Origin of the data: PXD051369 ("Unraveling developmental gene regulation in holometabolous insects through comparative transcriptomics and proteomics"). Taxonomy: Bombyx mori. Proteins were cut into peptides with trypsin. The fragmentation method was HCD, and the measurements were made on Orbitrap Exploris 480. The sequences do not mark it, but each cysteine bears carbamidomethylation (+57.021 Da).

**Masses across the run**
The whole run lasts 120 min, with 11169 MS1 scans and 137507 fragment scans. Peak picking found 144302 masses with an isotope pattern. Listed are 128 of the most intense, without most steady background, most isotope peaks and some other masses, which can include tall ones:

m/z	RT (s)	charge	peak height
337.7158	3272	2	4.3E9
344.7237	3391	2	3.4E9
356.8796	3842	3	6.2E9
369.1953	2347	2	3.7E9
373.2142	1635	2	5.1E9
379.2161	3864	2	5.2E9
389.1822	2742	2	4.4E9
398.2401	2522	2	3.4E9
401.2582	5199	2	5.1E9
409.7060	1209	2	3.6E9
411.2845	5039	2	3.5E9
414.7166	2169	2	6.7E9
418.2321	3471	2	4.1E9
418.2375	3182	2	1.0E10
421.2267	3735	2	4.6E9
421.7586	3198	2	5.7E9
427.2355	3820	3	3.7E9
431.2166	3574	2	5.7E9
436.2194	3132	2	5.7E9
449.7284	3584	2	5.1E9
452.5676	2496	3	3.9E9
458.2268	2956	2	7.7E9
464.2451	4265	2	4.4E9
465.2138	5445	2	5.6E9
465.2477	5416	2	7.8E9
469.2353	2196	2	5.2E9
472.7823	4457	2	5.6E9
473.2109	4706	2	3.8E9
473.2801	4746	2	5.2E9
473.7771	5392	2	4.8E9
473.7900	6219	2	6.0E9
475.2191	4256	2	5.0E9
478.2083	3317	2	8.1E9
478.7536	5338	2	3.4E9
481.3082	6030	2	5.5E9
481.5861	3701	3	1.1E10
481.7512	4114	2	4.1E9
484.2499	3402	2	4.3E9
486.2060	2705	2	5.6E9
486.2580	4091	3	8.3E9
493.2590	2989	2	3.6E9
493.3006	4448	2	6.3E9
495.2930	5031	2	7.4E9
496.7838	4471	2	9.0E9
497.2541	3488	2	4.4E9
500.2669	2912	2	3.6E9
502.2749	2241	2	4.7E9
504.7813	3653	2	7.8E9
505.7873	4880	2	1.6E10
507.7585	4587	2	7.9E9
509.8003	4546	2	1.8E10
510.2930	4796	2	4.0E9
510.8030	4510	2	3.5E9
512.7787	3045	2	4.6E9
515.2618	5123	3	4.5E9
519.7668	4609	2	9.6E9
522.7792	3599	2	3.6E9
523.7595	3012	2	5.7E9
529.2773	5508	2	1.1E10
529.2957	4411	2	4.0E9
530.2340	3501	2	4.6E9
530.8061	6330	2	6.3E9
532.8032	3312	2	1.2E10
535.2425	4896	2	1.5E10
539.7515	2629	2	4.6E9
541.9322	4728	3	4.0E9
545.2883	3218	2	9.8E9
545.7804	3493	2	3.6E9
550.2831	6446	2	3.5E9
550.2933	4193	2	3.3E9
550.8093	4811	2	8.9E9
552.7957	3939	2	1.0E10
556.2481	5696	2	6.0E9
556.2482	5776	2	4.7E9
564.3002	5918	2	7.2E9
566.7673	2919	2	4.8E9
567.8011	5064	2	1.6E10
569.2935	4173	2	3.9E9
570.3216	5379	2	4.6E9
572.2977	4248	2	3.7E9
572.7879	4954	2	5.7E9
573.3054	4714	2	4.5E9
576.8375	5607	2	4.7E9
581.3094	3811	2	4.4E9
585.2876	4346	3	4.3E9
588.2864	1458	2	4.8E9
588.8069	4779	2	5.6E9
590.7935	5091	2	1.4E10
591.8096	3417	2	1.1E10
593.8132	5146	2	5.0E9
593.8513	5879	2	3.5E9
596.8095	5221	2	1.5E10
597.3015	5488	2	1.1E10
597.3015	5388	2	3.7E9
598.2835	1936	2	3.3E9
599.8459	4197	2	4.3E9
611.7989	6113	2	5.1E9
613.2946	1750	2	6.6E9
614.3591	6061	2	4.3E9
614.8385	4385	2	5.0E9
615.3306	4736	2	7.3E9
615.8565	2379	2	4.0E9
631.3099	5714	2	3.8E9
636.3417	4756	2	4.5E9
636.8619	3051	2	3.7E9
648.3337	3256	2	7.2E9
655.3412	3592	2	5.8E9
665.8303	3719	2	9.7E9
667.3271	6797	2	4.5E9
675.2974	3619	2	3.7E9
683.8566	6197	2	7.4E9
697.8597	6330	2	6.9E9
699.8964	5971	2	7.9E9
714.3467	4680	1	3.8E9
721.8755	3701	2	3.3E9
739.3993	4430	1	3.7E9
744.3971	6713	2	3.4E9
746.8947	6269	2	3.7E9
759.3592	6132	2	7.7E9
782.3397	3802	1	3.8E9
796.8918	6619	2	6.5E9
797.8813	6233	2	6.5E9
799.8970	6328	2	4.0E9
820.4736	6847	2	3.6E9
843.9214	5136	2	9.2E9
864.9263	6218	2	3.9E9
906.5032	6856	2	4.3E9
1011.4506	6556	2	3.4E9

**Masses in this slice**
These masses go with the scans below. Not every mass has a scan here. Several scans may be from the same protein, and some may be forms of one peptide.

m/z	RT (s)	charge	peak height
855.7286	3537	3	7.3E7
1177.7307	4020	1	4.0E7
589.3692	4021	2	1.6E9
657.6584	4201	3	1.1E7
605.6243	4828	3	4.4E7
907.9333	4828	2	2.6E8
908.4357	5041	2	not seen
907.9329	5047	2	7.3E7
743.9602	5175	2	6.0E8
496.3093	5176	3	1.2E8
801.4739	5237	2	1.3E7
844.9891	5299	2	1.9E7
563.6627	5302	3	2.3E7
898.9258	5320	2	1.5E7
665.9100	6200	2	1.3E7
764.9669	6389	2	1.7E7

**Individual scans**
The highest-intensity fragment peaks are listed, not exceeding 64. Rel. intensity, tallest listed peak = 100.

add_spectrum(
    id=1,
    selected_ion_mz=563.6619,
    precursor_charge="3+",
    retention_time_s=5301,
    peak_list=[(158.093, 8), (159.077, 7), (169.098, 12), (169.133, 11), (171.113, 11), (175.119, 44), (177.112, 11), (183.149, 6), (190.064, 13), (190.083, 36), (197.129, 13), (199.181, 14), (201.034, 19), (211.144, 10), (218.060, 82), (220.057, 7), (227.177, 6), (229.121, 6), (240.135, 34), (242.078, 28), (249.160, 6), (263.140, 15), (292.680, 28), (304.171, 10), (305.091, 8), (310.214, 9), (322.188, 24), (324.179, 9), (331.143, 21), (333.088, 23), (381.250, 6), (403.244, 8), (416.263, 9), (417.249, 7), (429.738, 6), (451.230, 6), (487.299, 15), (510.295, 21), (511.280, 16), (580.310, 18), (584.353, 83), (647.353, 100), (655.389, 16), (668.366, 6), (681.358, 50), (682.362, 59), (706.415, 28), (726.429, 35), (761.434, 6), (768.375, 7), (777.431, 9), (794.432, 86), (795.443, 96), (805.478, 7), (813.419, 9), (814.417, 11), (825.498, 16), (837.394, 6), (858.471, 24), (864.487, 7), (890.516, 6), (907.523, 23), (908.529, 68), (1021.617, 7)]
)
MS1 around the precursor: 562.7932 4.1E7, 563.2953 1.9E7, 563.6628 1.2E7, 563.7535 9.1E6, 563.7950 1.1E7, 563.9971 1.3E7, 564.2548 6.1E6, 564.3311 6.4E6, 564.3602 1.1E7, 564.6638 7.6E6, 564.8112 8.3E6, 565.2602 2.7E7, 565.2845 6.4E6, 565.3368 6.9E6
Assigned peaks:
  175.119 y1
  416.263 y4
  487.299 y5
  584.353 y6
  292.680 y6²⁺
  655.389 y7
  726.429 y8
  825.498 y9
  1021.617 y11
  159.077 b2
  668.366 b7
  864.487 b9
  158.093 y1-NH3
  240.135 int AAP
  310.214 int PLV
  381.250 int APLV
  510.295 int PLVAE
Call: SAPLVAEPVVAAPAVAAR (99%)
From: Putative cuticle protein (BmorCPR70, C0H6R2)

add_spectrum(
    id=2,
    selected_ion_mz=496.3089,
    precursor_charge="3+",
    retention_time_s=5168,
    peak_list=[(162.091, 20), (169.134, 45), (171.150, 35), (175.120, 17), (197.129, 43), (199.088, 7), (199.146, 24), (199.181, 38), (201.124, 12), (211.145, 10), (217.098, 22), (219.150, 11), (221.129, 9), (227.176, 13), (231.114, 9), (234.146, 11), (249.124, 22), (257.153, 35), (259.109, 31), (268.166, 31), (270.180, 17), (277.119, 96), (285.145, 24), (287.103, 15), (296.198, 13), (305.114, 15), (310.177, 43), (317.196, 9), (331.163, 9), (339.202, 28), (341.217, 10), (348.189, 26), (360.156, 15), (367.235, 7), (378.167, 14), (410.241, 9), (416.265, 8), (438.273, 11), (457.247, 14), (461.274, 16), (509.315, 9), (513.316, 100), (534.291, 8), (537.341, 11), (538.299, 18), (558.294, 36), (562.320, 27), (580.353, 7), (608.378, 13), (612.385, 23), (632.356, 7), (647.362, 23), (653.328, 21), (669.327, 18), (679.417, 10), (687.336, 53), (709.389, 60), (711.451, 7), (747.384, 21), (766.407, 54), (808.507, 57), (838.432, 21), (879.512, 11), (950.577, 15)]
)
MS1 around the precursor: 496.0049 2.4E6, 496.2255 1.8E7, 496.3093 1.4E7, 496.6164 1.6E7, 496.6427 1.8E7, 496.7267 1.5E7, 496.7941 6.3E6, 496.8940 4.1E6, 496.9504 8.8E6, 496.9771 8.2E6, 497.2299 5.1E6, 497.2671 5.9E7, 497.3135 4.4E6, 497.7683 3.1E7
Assigned peaks:
  175.120 y1
  317.196 y3
  416.265 y4
  513.316 y5
  612.385 y6
  711.451 y7
  808.507 y8
  950.577 y10
  199.146 b2
  270.180 b3
  341.217 b4
  438.273 b5
  537.341 b6
  608.378 b7
  679.417 b8
  171.150 a2
  268.166 int APV
  296.198 int PVV
  339.202 int VAAP
  367.235 int APVV
Call: VVAAPVAAPVVPVAAR (99%)
From: Putative cuticle protein (BmorCPR70, C0H6R2)

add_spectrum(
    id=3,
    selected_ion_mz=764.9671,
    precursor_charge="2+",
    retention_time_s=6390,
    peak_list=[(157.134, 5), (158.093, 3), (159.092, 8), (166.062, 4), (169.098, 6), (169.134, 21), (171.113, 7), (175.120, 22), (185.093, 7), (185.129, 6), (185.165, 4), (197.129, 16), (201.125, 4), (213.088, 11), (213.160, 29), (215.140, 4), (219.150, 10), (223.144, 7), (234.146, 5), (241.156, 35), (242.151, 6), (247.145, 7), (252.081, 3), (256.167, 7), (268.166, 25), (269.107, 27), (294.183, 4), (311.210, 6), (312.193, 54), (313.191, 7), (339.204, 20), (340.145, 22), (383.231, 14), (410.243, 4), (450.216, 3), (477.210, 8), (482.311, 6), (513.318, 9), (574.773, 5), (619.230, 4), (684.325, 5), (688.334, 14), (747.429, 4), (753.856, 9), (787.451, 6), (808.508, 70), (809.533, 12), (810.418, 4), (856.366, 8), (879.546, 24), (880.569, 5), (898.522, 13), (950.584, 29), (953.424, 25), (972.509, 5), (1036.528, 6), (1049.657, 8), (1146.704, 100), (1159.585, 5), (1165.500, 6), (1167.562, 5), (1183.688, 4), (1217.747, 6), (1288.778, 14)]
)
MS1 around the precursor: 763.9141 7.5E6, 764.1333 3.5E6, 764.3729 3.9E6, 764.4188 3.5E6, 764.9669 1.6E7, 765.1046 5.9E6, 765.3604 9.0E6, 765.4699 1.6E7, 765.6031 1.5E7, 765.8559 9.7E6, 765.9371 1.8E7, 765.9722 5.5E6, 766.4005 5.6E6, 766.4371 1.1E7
Against scan 2, this peptide measures about 42.01 Da heavier. Shared peaks include scan 2's y1, y5, y8 and y10. Shifted by that mass: scan 2's b2 to 241.156, b3 to 312.193, b4 to 383.231.
Assigned peaks:
  175.120 y1
  513.318 y5
  808.508 y8
  879.546 y9
  950.584 y10
  1049.657 y11
  1146.704 y12
  1217.747 y13
  1288.778 y14
  241.156 b2
  312.193 b3
  383.231 b4
  158.093 y1-NH3
  223.144 b2-H2O
  294.183 b3-H2O
  213.160 a2
  169.098 int AP
  169.134 int PV-CO
  171.113 int VA
  197.129 int PV
  242.151 int VAA
  268.166 int APV
  339.204 int VAAP
Call: (ac)-VVAAPVAAPVVPVAAR (85%) or something else (15%)
From: Putative cuticle protein (BmorCPR70, C0H6R2)

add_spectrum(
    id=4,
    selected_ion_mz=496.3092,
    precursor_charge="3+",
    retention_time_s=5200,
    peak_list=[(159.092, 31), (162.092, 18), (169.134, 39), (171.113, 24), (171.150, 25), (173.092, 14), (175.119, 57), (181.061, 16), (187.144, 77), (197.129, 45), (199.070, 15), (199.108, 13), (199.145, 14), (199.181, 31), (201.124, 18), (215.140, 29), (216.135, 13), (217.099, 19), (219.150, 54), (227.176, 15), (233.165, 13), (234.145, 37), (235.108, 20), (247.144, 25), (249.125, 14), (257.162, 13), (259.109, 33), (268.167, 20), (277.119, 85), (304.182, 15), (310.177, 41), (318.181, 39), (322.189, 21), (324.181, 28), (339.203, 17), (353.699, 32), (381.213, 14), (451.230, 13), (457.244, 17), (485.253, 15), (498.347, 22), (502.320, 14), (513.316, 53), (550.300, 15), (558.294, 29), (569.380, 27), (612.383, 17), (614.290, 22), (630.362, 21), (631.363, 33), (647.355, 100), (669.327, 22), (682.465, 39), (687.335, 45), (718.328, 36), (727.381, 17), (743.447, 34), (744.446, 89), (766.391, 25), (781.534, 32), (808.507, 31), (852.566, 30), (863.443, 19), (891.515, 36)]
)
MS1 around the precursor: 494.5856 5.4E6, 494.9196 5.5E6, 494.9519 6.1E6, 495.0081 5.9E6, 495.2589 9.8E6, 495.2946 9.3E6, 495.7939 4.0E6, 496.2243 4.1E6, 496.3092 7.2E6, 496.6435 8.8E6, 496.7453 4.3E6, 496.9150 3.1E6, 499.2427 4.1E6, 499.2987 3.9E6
The same precursor as scan 2. The peaks in common include that scan's b2, y1, y5, y6 and y8.
Assigned peaks:
  175.119 y1
  513.316 y5
  257.162 y5²⁺
  612.383 y6
  808.507 y8
  199.145 b2
  171.150 a2
Call: VVAAPVAAPVVPVAAR (85%) or something else (15%)
From: Putative cuticle protein (BmorCPR70, C0H6R2)
Likely co-fragmented peptide: PTLVSHAVIAPILR, charge 3, m/z 496.31; its peaks: b2 199.108, y5 569.380, y6 682.465, y7 781.534, y8 852.566

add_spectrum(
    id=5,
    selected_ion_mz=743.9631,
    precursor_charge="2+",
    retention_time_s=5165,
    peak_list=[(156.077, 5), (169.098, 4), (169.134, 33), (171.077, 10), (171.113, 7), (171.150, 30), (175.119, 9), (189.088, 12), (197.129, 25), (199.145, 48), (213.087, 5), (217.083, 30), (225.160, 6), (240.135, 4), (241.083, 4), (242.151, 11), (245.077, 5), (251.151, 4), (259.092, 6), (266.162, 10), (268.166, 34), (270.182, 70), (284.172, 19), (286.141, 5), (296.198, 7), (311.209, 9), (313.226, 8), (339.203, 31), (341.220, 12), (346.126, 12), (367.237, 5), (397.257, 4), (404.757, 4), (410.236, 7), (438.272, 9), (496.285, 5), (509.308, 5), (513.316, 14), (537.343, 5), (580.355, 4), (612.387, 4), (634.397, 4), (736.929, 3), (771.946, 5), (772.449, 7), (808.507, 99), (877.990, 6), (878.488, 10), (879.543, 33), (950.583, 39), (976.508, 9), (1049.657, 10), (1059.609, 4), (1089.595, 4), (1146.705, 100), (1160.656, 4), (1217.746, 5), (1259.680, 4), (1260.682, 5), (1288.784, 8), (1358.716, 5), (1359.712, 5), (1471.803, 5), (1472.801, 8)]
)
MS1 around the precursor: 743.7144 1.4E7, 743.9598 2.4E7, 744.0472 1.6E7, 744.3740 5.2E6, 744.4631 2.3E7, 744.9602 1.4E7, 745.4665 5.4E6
Same neutral mass as scan 4, at another charge. The peaks in common include scan 4's b2, y1, y5, y6 and y8.
Assigned peaks:
  175.119 y1
  513.316 y5
  612.387 y6
  808.507 y8
  404.757 y8²⁺
  879.543 y9
  950.583 y10
  1049.657 y11
  1146.705 y12
  1217.746 y13
  1288.784 y14
  199.145 b2
  270.182 b3
  341.220 b4
  438.272 b5
  537.343 b6
  496.285 y5-NH3
  171.150 a2
  313.226 a4
  169.098 int AP
  169.134 int PV-CO
  171.113 int VA
  197.129 int PV
  240.135 int AAP
  242.151 int VAA
  268.166 int APV
  296.198 int PVV
  339.203 int VAAP
  367.237 int APVV
Call: VVAAPVAAPVVPVAAR (99%)
From: Putative cuticle protein (BmorCPR70, C0H6R2)

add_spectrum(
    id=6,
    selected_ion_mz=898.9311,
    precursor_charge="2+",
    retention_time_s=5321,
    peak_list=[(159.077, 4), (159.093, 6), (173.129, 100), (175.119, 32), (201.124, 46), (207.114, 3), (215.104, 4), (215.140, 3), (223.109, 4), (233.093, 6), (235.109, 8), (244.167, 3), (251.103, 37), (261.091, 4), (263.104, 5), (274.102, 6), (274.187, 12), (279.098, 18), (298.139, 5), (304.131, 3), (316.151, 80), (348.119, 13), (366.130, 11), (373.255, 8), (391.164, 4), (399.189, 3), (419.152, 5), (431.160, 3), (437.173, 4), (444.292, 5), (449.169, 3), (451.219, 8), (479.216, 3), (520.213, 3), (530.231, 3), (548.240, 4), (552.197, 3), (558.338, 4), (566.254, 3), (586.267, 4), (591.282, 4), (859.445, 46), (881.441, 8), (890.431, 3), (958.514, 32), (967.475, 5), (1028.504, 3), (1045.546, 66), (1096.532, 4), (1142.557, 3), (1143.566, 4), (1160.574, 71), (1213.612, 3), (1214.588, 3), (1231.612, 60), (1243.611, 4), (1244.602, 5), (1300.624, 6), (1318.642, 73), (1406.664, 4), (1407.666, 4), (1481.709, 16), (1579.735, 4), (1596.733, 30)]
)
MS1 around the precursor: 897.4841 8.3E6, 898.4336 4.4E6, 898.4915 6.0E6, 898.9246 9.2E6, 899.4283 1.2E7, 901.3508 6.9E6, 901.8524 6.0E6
Assigned peaks:
  175.119 y1
  274.187 y2
  373.255 y3
  444.292 y4
  558.338 y5
  859.445 y8
  958.514 y9
  1045.546 y10
  1160.574 y11
  1231.612 y12
  1318.642 y13
  1481.709 y14
  1596.733 y15
  201.124 b2
  316.151 b3
  479.216 b4
  566.254 b5
  1142.557 y11-H2O
  1214.588 y12-NH3
  1300.624 y13-H2O
  298.139 b3-H2O
  548.240 b5-H2O
  173.129 a2
  451.219 a4
  159.077 int SA
  215.104 int VD
  223.109 int YS-CO
  233.093 int YS-H2O
  251.103 int YS
  274.102 int SAD
  279.098 int DY
  348.119 int DYS-H2O
  366.130 int DYS
  1143.566 y11-H2O+i
Call: TVDYSADSVN(-nh3)GFNAVVR (70%) or something else (30%)
From: Putative cuticle protein (BmorCPR70, C0H6R2), if the peptide is right

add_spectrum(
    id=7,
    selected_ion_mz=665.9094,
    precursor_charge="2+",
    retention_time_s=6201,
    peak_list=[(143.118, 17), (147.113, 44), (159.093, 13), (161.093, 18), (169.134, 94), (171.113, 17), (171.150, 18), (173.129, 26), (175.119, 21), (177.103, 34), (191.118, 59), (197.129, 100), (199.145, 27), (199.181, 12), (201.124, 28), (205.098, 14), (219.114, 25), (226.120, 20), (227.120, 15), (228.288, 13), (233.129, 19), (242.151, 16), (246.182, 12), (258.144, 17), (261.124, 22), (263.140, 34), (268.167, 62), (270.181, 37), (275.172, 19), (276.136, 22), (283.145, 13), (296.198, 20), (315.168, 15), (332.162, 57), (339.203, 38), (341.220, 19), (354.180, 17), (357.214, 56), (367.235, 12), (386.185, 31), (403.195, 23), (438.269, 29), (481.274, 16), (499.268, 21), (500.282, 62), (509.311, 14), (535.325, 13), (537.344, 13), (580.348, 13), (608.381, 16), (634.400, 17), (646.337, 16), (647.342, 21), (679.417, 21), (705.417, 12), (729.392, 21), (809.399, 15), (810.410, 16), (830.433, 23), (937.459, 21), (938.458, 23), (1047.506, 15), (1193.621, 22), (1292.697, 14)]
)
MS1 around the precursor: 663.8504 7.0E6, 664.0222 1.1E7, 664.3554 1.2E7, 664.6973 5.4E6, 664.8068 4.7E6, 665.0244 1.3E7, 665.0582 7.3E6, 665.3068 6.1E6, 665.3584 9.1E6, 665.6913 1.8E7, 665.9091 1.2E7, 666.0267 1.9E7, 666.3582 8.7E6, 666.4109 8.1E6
Against scan 2, this peptide measures about 156.10 Da lighter. Shared peaks include scan 2's b2, b3, b4, b5, b6, b7 and b8. Moved by the same mass: that scan's y3 to 161.093 (y2 here), y5 to 357.214 (y4 here).
Assigned peaks:
  161.093 y2
  357.214 y4
  199.145 b2
  270.181 b3
  341.220 b4
  438.269 b5
  537.344 b6
  608.381 b7
  679.417 b8
  242.151 y3-H2O
  339.203 y4-H2O
  171.150 a2
Call: VVAAPVAAPVVPVAA (99%)
From: Putative cuticle protein (BmorCPR70, C0H6R2)

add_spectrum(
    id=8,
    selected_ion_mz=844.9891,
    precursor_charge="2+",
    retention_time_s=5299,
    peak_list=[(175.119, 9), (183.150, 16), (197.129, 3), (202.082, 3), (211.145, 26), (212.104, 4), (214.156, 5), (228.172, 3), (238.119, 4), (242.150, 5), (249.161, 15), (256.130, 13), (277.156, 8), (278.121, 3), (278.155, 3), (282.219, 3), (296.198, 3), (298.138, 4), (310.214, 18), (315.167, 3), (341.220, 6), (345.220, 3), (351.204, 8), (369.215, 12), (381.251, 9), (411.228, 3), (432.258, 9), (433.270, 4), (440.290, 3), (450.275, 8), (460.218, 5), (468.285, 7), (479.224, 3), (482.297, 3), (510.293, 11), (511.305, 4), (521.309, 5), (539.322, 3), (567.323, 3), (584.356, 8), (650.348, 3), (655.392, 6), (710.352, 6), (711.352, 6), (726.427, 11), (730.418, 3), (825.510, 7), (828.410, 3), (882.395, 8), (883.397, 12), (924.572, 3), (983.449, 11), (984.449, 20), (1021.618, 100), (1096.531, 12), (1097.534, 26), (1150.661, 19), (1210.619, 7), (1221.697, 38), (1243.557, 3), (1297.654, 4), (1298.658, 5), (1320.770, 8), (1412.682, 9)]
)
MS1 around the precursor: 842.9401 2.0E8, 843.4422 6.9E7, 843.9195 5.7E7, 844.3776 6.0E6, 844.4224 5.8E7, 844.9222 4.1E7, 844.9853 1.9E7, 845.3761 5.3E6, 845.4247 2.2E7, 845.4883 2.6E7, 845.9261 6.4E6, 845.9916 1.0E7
The same neutral mass as scan 1, in a different charge state and at about the same time. Shared peaks include scan 1's y1, y6, y7, y8 and y11.
Assigned peaks:
  175.119 y1
  584.356 y6
  655.392 y7
  726.427 y8
  924.572 y10
  1021.618 y11
  1150.661 y12
  1221.697 y13
  1320.770 y14
  256.130 b3
  369.215 b4
  468.285 b5
  539.322 b6
  567.323 y6-NH3
  238.119 b3-H2O
  351.204 b4-H2O
  450.275 b5-H2O
  521.309 b6-H2O
  650.348 b7-H2O
  341.220 a4
  440.290 a5
  183.150 int PL-CO
  197.129 int PV
  211.145 int PL
  242.150 int VAA
  296.198 int PVV
  310.214 int PLV
  381.251 int APLV
  510.293 int PLVAE
Call: SAPLVAEPVVAAPAVAAR (99%)
From: Putative cuticle protein (BmorCPR70, C0H6R2)

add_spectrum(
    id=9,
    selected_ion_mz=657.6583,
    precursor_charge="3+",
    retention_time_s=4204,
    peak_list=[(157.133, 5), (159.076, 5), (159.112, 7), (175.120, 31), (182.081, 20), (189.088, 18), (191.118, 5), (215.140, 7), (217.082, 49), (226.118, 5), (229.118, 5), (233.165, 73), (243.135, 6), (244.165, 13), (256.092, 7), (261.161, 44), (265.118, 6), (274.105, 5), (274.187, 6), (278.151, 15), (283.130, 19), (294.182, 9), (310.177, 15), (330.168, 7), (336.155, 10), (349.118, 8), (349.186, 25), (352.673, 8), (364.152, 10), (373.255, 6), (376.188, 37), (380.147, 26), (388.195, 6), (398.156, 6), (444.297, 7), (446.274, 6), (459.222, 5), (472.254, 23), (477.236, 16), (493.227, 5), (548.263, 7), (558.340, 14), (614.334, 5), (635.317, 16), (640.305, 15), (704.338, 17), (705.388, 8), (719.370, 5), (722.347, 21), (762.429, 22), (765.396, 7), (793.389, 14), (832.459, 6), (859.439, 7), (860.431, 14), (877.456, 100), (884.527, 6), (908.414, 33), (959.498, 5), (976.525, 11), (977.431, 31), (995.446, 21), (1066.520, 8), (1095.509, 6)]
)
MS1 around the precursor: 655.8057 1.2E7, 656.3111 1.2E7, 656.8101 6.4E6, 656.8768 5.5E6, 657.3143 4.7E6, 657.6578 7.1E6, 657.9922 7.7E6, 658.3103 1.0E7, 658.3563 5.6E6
Assigned peaks:
  175.120 y1
  274.187 y2
  373.255 y3
  444.297 y4
  558.340 y5
  762.429 y7
  877.456 y8
  976.525 y9
  472.254 b4
  635.317 b5
  722.347 b6
  793.389 b7
  908.414 b8
  995.446 b9
  860.431 y8-NH3
  959.498 y9-NH3
  704.338 b6-H2O
  352.673 b6-H2O²⁺
  388.195 b7-H2O²⁺
  977.431 b9-H2O
  765.396 a7
  159.076 int SA
  256.092 int SAD-H2O
  274.105 int SAD
Call: RTVDYSADSVN(deam)GFNAVVR (99%)
From: Putative cuticle protein (BmorCPR70, C0H6R2)

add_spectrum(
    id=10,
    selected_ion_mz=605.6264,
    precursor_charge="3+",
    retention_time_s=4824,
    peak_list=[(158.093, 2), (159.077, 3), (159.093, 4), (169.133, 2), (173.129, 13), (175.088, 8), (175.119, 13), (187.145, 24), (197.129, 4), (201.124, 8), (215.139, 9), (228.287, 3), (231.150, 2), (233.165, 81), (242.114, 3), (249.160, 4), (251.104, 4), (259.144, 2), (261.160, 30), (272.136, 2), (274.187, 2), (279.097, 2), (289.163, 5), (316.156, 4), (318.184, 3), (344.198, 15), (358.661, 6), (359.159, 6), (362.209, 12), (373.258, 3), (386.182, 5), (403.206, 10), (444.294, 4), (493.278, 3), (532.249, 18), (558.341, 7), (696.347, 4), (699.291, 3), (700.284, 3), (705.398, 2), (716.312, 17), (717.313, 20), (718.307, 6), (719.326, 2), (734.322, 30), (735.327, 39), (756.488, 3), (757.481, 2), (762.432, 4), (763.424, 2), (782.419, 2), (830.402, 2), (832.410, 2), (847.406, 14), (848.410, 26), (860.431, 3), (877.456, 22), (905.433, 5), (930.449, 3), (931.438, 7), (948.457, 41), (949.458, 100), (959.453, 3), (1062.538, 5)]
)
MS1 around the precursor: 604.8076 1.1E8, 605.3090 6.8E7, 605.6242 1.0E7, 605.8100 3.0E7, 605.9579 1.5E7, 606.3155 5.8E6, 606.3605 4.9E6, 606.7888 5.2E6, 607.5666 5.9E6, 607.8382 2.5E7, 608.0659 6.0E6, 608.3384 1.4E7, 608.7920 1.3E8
Against scan 9, the neutral mass is about 156.10 Da lighter. Recurring here: that scan's y1, y2, y3, y4, y5, y7 and y8. Shifted by that mass: scan 9's b4 to 316.156 (b3 here).
Assigned peaks:
  175.119 y1
  274.187 y2
  373.258 y3
  444.294 y4
  558.341 y5
  705.398 y6
  762.432 y7
  877.456 y8
  201.124 b2
  316.156 b3
  158.093 y1-NH3
  860.431 y8-NH3
  848.410 y16-H2O²⁺
  173.129 a2
Call: TVDYSADSVN(deam)GFNAVVR (90%)
From: Putative cuticle protein (BmorCPR70, C0H6R2)

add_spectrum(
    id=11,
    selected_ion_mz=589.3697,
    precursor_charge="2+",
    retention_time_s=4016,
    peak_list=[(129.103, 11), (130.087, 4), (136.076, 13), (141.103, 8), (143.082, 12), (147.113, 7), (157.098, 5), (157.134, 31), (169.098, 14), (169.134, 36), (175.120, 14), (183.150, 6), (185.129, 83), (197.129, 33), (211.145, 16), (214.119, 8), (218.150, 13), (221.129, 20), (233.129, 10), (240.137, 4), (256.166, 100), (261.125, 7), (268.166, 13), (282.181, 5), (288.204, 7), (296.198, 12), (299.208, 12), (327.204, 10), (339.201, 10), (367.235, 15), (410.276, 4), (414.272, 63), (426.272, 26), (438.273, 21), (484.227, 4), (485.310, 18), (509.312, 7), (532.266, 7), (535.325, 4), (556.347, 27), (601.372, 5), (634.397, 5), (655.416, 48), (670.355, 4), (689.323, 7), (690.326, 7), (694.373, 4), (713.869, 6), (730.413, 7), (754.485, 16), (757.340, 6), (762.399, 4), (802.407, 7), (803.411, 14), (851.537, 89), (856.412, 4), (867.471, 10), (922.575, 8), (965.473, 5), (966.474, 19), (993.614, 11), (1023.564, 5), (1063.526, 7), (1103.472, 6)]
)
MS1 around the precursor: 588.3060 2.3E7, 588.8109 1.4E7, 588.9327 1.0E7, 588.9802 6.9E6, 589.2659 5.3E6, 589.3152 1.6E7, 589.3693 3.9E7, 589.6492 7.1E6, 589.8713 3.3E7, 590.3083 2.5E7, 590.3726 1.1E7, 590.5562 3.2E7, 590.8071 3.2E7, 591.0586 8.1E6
Assigned peaks:
  147.113 y1
  218.150 y2
  414.272 y4
  485.310 y5
  556.347 y6
  655.416 y7
  754.485 y8
  851.537 y9
  426.272 y9²⁺
  922.575 y10
  993.614 y11
  185.129 b2
  256.166 b3
  327.204 b4
  129.103 y1-H2O
  130.087 y1-NH3
  299.208 y3-H2O
  157.134 a2
  141.103 int AP-CO
  143.082 int AA
  169.098 int AP
  169.134 int PV-CO
  197.129 int PV
  214.119 int AAA
  240.137 int AAP
  268.166 int APV
  296.198 int PVV
  339.201 int AAPV
  367.235 int APVV
  438.273 int PVVAA
  535.325 int PVVAAP
Call: LAAAPVVAAPVAK (99%)
From: Putative cuticle protein (BmorCPR70, C0H6R2)

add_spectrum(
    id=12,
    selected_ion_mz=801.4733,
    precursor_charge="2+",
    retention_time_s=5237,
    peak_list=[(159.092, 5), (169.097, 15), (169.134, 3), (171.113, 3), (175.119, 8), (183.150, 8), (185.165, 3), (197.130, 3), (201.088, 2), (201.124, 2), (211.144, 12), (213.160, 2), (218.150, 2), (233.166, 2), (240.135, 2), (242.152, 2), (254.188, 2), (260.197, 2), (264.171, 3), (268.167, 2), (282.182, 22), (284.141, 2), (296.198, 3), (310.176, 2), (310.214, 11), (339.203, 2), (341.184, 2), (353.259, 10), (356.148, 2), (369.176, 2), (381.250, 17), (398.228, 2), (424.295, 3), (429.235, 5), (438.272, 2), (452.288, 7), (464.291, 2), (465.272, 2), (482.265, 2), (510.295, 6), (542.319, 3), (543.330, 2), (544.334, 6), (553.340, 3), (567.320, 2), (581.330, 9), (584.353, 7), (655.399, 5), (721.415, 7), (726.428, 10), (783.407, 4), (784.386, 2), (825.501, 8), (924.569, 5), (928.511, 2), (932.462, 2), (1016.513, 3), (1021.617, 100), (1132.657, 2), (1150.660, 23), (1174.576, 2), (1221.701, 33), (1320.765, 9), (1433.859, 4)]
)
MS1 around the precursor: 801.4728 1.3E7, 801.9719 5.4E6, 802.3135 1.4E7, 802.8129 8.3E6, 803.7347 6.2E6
Relative to scan 8, this peptide measures about 87.03 Da lighter. Recurring here: that scan's y1, y6, y8, y10, y11, y12, y13 and y14. Moved by the same mass: scan 8's b3 to 169.097 (b2 here), b4 to 282.182 (b3 here), b5 to 381.250 (b4 here), b6 to 452.288 (b5 here).
Assigned peaks:
  175.119 y1
  584.353 y6
  726.428 y8
  825.501 y9
  924.569 y10
  1021.617 y11
  1150.660 y12
  1221.701 y13
  1320.765 y14
  1433.859 y15
  169.097 b2
  282.182 b3
  381.250 b4
  452.288 b5
  581.330 b6
  1132.657 y12-H2O
  264.171 b3-H2O
  254.188 a3
  424.295 a5
  169.134 int PV-CO
  171.113 int VA
  183.150 int PL-CO
  185.165 int LV-CO
  197.130 int PV
  201.088 int AE
  211.144 int PL
  213.160 int LV
  240.135 int AAP
  242.152 int VAA
  268.167 int PAV
  296.198 int PVV
  310.214 int PLV
  339.203 int VAAP
  438.272 int PVVAA
  510.295 int PLVAE
Call: APLVAEPVVAAPAVAAR (99%)
From: Putative cuticle protein (BmorCPR70, C0H6R2)

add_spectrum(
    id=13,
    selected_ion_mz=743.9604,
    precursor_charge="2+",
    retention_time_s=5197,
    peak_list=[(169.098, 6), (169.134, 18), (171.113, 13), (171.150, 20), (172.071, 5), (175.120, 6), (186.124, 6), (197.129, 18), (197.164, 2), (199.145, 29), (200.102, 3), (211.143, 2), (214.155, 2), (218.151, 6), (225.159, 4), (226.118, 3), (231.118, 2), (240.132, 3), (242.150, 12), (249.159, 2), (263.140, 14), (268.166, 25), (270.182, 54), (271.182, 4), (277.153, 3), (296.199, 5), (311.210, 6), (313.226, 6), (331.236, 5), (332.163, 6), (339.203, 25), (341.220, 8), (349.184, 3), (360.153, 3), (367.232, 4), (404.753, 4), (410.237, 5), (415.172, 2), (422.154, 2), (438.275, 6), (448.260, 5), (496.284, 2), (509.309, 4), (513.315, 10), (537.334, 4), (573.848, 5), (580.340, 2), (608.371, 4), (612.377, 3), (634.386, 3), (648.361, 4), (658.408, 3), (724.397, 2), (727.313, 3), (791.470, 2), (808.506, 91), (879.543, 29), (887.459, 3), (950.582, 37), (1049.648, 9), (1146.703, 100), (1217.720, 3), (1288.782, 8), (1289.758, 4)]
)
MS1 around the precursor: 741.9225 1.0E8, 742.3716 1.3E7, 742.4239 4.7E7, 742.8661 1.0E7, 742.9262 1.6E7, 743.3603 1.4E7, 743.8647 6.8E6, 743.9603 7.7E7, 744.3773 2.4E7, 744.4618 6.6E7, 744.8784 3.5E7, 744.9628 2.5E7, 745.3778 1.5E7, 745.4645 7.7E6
Same neutral mass as scan 4, in a different charge state and at about the same time. Shared peaks include scan 4's b2, y1, y5, y6 and y8.
Assigned peaks:
  175.120 y1
  513.315 y5
  612.377 y6
  808.506 y8
  404.753 y8²⁺
  879.543 y9
  950.582 y10
  1049.648 y11
  1146.703 y12
  573.848 y12²⁺
  1217.720 y13
  1288.782 y14
  199.145 b2
  270.182 b3
  341.220 b4
  438.275 b5
  537.334 b6
  608.371 b7
  496.284 y5-NH3
  791.470 y8-NH3
  171.150 a2
  313.226 a4
  169.098 int AP
  169.134 int PV-CO
  171.113 int VA
  197.129 int PV
  240.132 int AAP
  242.150 int VAA
  268.166 int APV
  296.199 int PVV
  339.203 int VAAP
  367.232 int APVV
Call: VVAAPVAAPVVPVAAR (99%)
From: Putative cuticle protein (BmorCPR70, C0H6R2)

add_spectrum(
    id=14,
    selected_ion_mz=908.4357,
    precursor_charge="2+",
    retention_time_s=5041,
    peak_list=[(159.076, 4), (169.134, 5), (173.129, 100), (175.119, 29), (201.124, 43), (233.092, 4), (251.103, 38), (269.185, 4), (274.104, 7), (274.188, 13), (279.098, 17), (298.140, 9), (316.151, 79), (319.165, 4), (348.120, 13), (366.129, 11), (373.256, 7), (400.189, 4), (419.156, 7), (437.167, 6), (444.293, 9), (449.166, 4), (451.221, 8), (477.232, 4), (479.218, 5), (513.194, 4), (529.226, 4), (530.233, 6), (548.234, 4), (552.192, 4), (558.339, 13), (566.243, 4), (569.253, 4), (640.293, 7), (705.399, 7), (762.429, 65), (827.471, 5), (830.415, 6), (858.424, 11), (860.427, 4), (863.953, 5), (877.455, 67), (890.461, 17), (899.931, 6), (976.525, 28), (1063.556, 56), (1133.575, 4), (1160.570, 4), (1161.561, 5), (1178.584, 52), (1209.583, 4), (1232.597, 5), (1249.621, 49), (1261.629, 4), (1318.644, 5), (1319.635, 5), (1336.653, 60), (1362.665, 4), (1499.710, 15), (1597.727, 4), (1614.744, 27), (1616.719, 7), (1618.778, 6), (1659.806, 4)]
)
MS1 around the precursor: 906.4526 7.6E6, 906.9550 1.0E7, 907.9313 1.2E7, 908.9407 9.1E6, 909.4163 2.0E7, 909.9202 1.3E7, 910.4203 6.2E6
Assigned peaks:
  175.119 y1
  274.188 y2
  373.256 y3
  444.293 y4
  558.339 y5
  705.399 y6
  762.429 y7
  877.455 y8
  976.525 y9
  1063.556 y10
  1178.584 y11
  1249.621 y12
  1336.653 y13
  1499.710 y14
  1614.744 y15
  201.124 b2
  316.151 b3
  479.218 b4
  566.243 b5
  860.427 y8-NH3
  1160.570 y11-H2O
  1161.561 y11-NH3
  1232.597 y12-NH3
  1318.644 y13-H2O
  1319.635 y13-NH3
  1597.727 y15-NH3
  298.140 b3-H2O
  548.234 b5-H2O
  173.129 a2
  451.221 a4
  159.076 int SA
  233.092 int YS-H2O
  251.103 int YS
  274.104 int SAD
  279.098 int DY
  348.120 int DYS-H2O
  366.129 int DYS
  437.167 int DYSA
Call: TVDYSADSVN(deam)GFNAVVR as its M+1 isotope (90%)
From: Putative cuticle protein (BmorCPR70, C0H6R2)

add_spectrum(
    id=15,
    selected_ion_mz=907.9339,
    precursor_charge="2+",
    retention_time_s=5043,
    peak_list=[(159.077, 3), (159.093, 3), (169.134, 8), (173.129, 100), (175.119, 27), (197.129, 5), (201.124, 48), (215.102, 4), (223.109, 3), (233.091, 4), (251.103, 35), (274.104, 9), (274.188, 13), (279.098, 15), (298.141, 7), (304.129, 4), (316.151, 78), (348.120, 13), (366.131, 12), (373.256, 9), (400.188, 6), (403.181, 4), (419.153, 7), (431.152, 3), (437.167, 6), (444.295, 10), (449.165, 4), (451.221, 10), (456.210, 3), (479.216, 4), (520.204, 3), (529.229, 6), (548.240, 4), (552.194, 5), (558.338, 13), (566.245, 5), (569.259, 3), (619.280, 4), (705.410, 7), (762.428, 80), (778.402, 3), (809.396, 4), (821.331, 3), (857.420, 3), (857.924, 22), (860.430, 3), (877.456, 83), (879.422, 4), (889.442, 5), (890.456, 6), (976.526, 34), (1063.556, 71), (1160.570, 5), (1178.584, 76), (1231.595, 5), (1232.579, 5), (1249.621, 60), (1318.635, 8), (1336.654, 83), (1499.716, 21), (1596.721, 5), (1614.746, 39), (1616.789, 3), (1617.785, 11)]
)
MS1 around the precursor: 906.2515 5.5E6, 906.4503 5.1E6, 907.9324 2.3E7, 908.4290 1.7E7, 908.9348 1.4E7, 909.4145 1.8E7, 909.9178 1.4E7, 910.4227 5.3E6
The same neutral mass as scan 10, in a different charge state, but 4 min later. Recurring here: scan 10's y1, y2, y3, y4, y5, y6, y7 and y8.
Assigned peaks:
  175.119 y1
  274.188 y2
  373.256 y3
  444.295 y4
  558.338 y5
  705.410 y6
  762.428 y7
  877.456 y8
  976.526 y9
  1063.556 y10
  1178.584 y11
  1249.621 y12
  1336.654 y13
  1499.716 y14
  1614.746 y15
  201.124 b2
  316.151 b3
  479.216 b4
  566.245 b5
  860.430 y8-NH3
  1160.570 y11-H2O
  1318.635 y13-H2O
  1596.721 y15-H2O
  298.141 b3-H2O
  548.240 b5-H2O
  619.280 b6-H2O
  821.331 b8-H2O
  173.129 a2
  451.221 a4
  159.077 int SA
  215.102 int VD
  223.109 int YS-CO
  233.091 int YS-H2O
  251.103 int YS
  274.104 int SAD
  279.098 int DY
  348.120 int DYS-H2O
  366.131 int DYS
  437.167 int DYSA
Call: TVDYSADSVN(deam)GFNAVVR (99%)
From: Putative cuticle protein (BmorCPR70, C0H6R2)

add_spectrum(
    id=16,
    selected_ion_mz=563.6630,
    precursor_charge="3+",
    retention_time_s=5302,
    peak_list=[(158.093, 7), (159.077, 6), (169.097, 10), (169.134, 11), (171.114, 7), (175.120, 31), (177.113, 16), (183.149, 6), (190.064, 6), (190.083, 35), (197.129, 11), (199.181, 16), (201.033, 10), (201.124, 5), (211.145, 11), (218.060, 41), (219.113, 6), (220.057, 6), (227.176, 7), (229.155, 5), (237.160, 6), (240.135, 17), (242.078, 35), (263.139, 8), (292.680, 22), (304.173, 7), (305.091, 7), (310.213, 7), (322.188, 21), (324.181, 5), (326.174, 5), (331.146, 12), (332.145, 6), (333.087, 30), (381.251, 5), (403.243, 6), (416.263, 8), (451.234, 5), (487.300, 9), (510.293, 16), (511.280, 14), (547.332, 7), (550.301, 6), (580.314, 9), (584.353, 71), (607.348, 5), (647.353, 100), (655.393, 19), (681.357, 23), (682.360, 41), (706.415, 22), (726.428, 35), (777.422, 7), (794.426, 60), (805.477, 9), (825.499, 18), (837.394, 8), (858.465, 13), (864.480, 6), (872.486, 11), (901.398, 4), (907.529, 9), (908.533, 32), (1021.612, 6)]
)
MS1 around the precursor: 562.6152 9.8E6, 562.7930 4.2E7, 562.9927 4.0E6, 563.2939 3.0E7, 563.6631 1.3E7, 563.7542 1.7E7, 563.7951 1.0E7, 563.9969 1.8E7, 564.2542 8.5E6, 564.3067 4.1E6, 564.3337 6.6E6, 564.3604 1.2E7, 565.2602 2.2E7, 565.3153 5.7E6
The same precursor as scan 1 and at about the same time. Recurring here: that scan's y4, y5, y6, y6²⁺, y7, y8, y9 and y11.
Assigned peaks:
  175.120 y1
  416.263 y4
  487.300 y5
  584.353 y6
  292.680 y6²⁺
  655.393 y7
  726.428 y8
  825.499 y9
  1021.612 y11
  159.077 b2
  864.480 b9
  158.093 y1-NH3
  240.135 int AAP
  310.213 int PLV
  326.174 int EPV
  381.251 int APLV
  510.293 int PLVAE
  607.348 int PLVAEP
Call: SAPLVAEPVVAAPAVAAR (99%)
From: Putative cuticle protein (BmorCPR70, C0H6R2)

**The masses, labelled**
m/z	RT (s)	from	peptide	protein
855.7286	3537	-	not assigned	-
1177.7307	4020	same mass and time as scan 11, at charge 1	LAAAPVVAAPVAK	BmorCPR70
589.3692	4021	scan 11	LAAAPVVAAPVAK	BmorCPR70
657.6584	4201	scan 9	RTVDYSADSVN(deam)GFNAVVR	BmorCPR70
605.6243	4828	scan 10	TVDYSADSVN(deam)GFNAVVR	BmorCPR70
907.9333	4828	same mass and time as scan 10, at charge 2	TVDYSADSVN(deam)GFNAVVR	BmorCPR70
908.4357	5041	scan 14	TVDYSADSVN(deam)GFNAVVR as its M+1 isotope	BmorCPR70
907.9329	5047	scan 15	TVDYSADSVN(deam)GFNAVVR	BmorCPR70
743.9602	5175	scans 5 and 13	VVAAPVAAPVVPVAAR	BmorCPR70
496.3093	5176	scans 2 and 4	VVAAPVAAPVVPVAAR	BmorCPR70
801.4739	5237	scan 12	APLVAEPVVAAPAVAAR	BmorCPR70
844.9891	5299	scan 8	SAPLVAEPVVAAPAVAAR	BmorCPR70
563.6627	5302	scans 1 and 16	SAPLVAEPVVAAPAVAAR	BmorCPR70
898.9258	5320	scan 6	TVDYSADSVN(-nh3)GFNAVVR (uncertain)	BmorCPR70, if the peptide is right
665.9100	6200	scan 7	VVAAPVAAPVVPVAA	BmorCPR70
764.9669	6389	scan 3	(ac)-VVAAPVAAPVVPVAAR	BmorCPR70

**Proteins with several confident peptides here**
- Scans 1, 2, 3, 4, 5, 7, 8, 9, 10, 11, 12, 13, 14, 15 and 16: 7 peptides of Putative cuticle protein (BmorCPR70, C0H6R2). These scans cover residues 18-35, 85-102 and 129-157 of its 194 residues. Scan 6 may belong here too.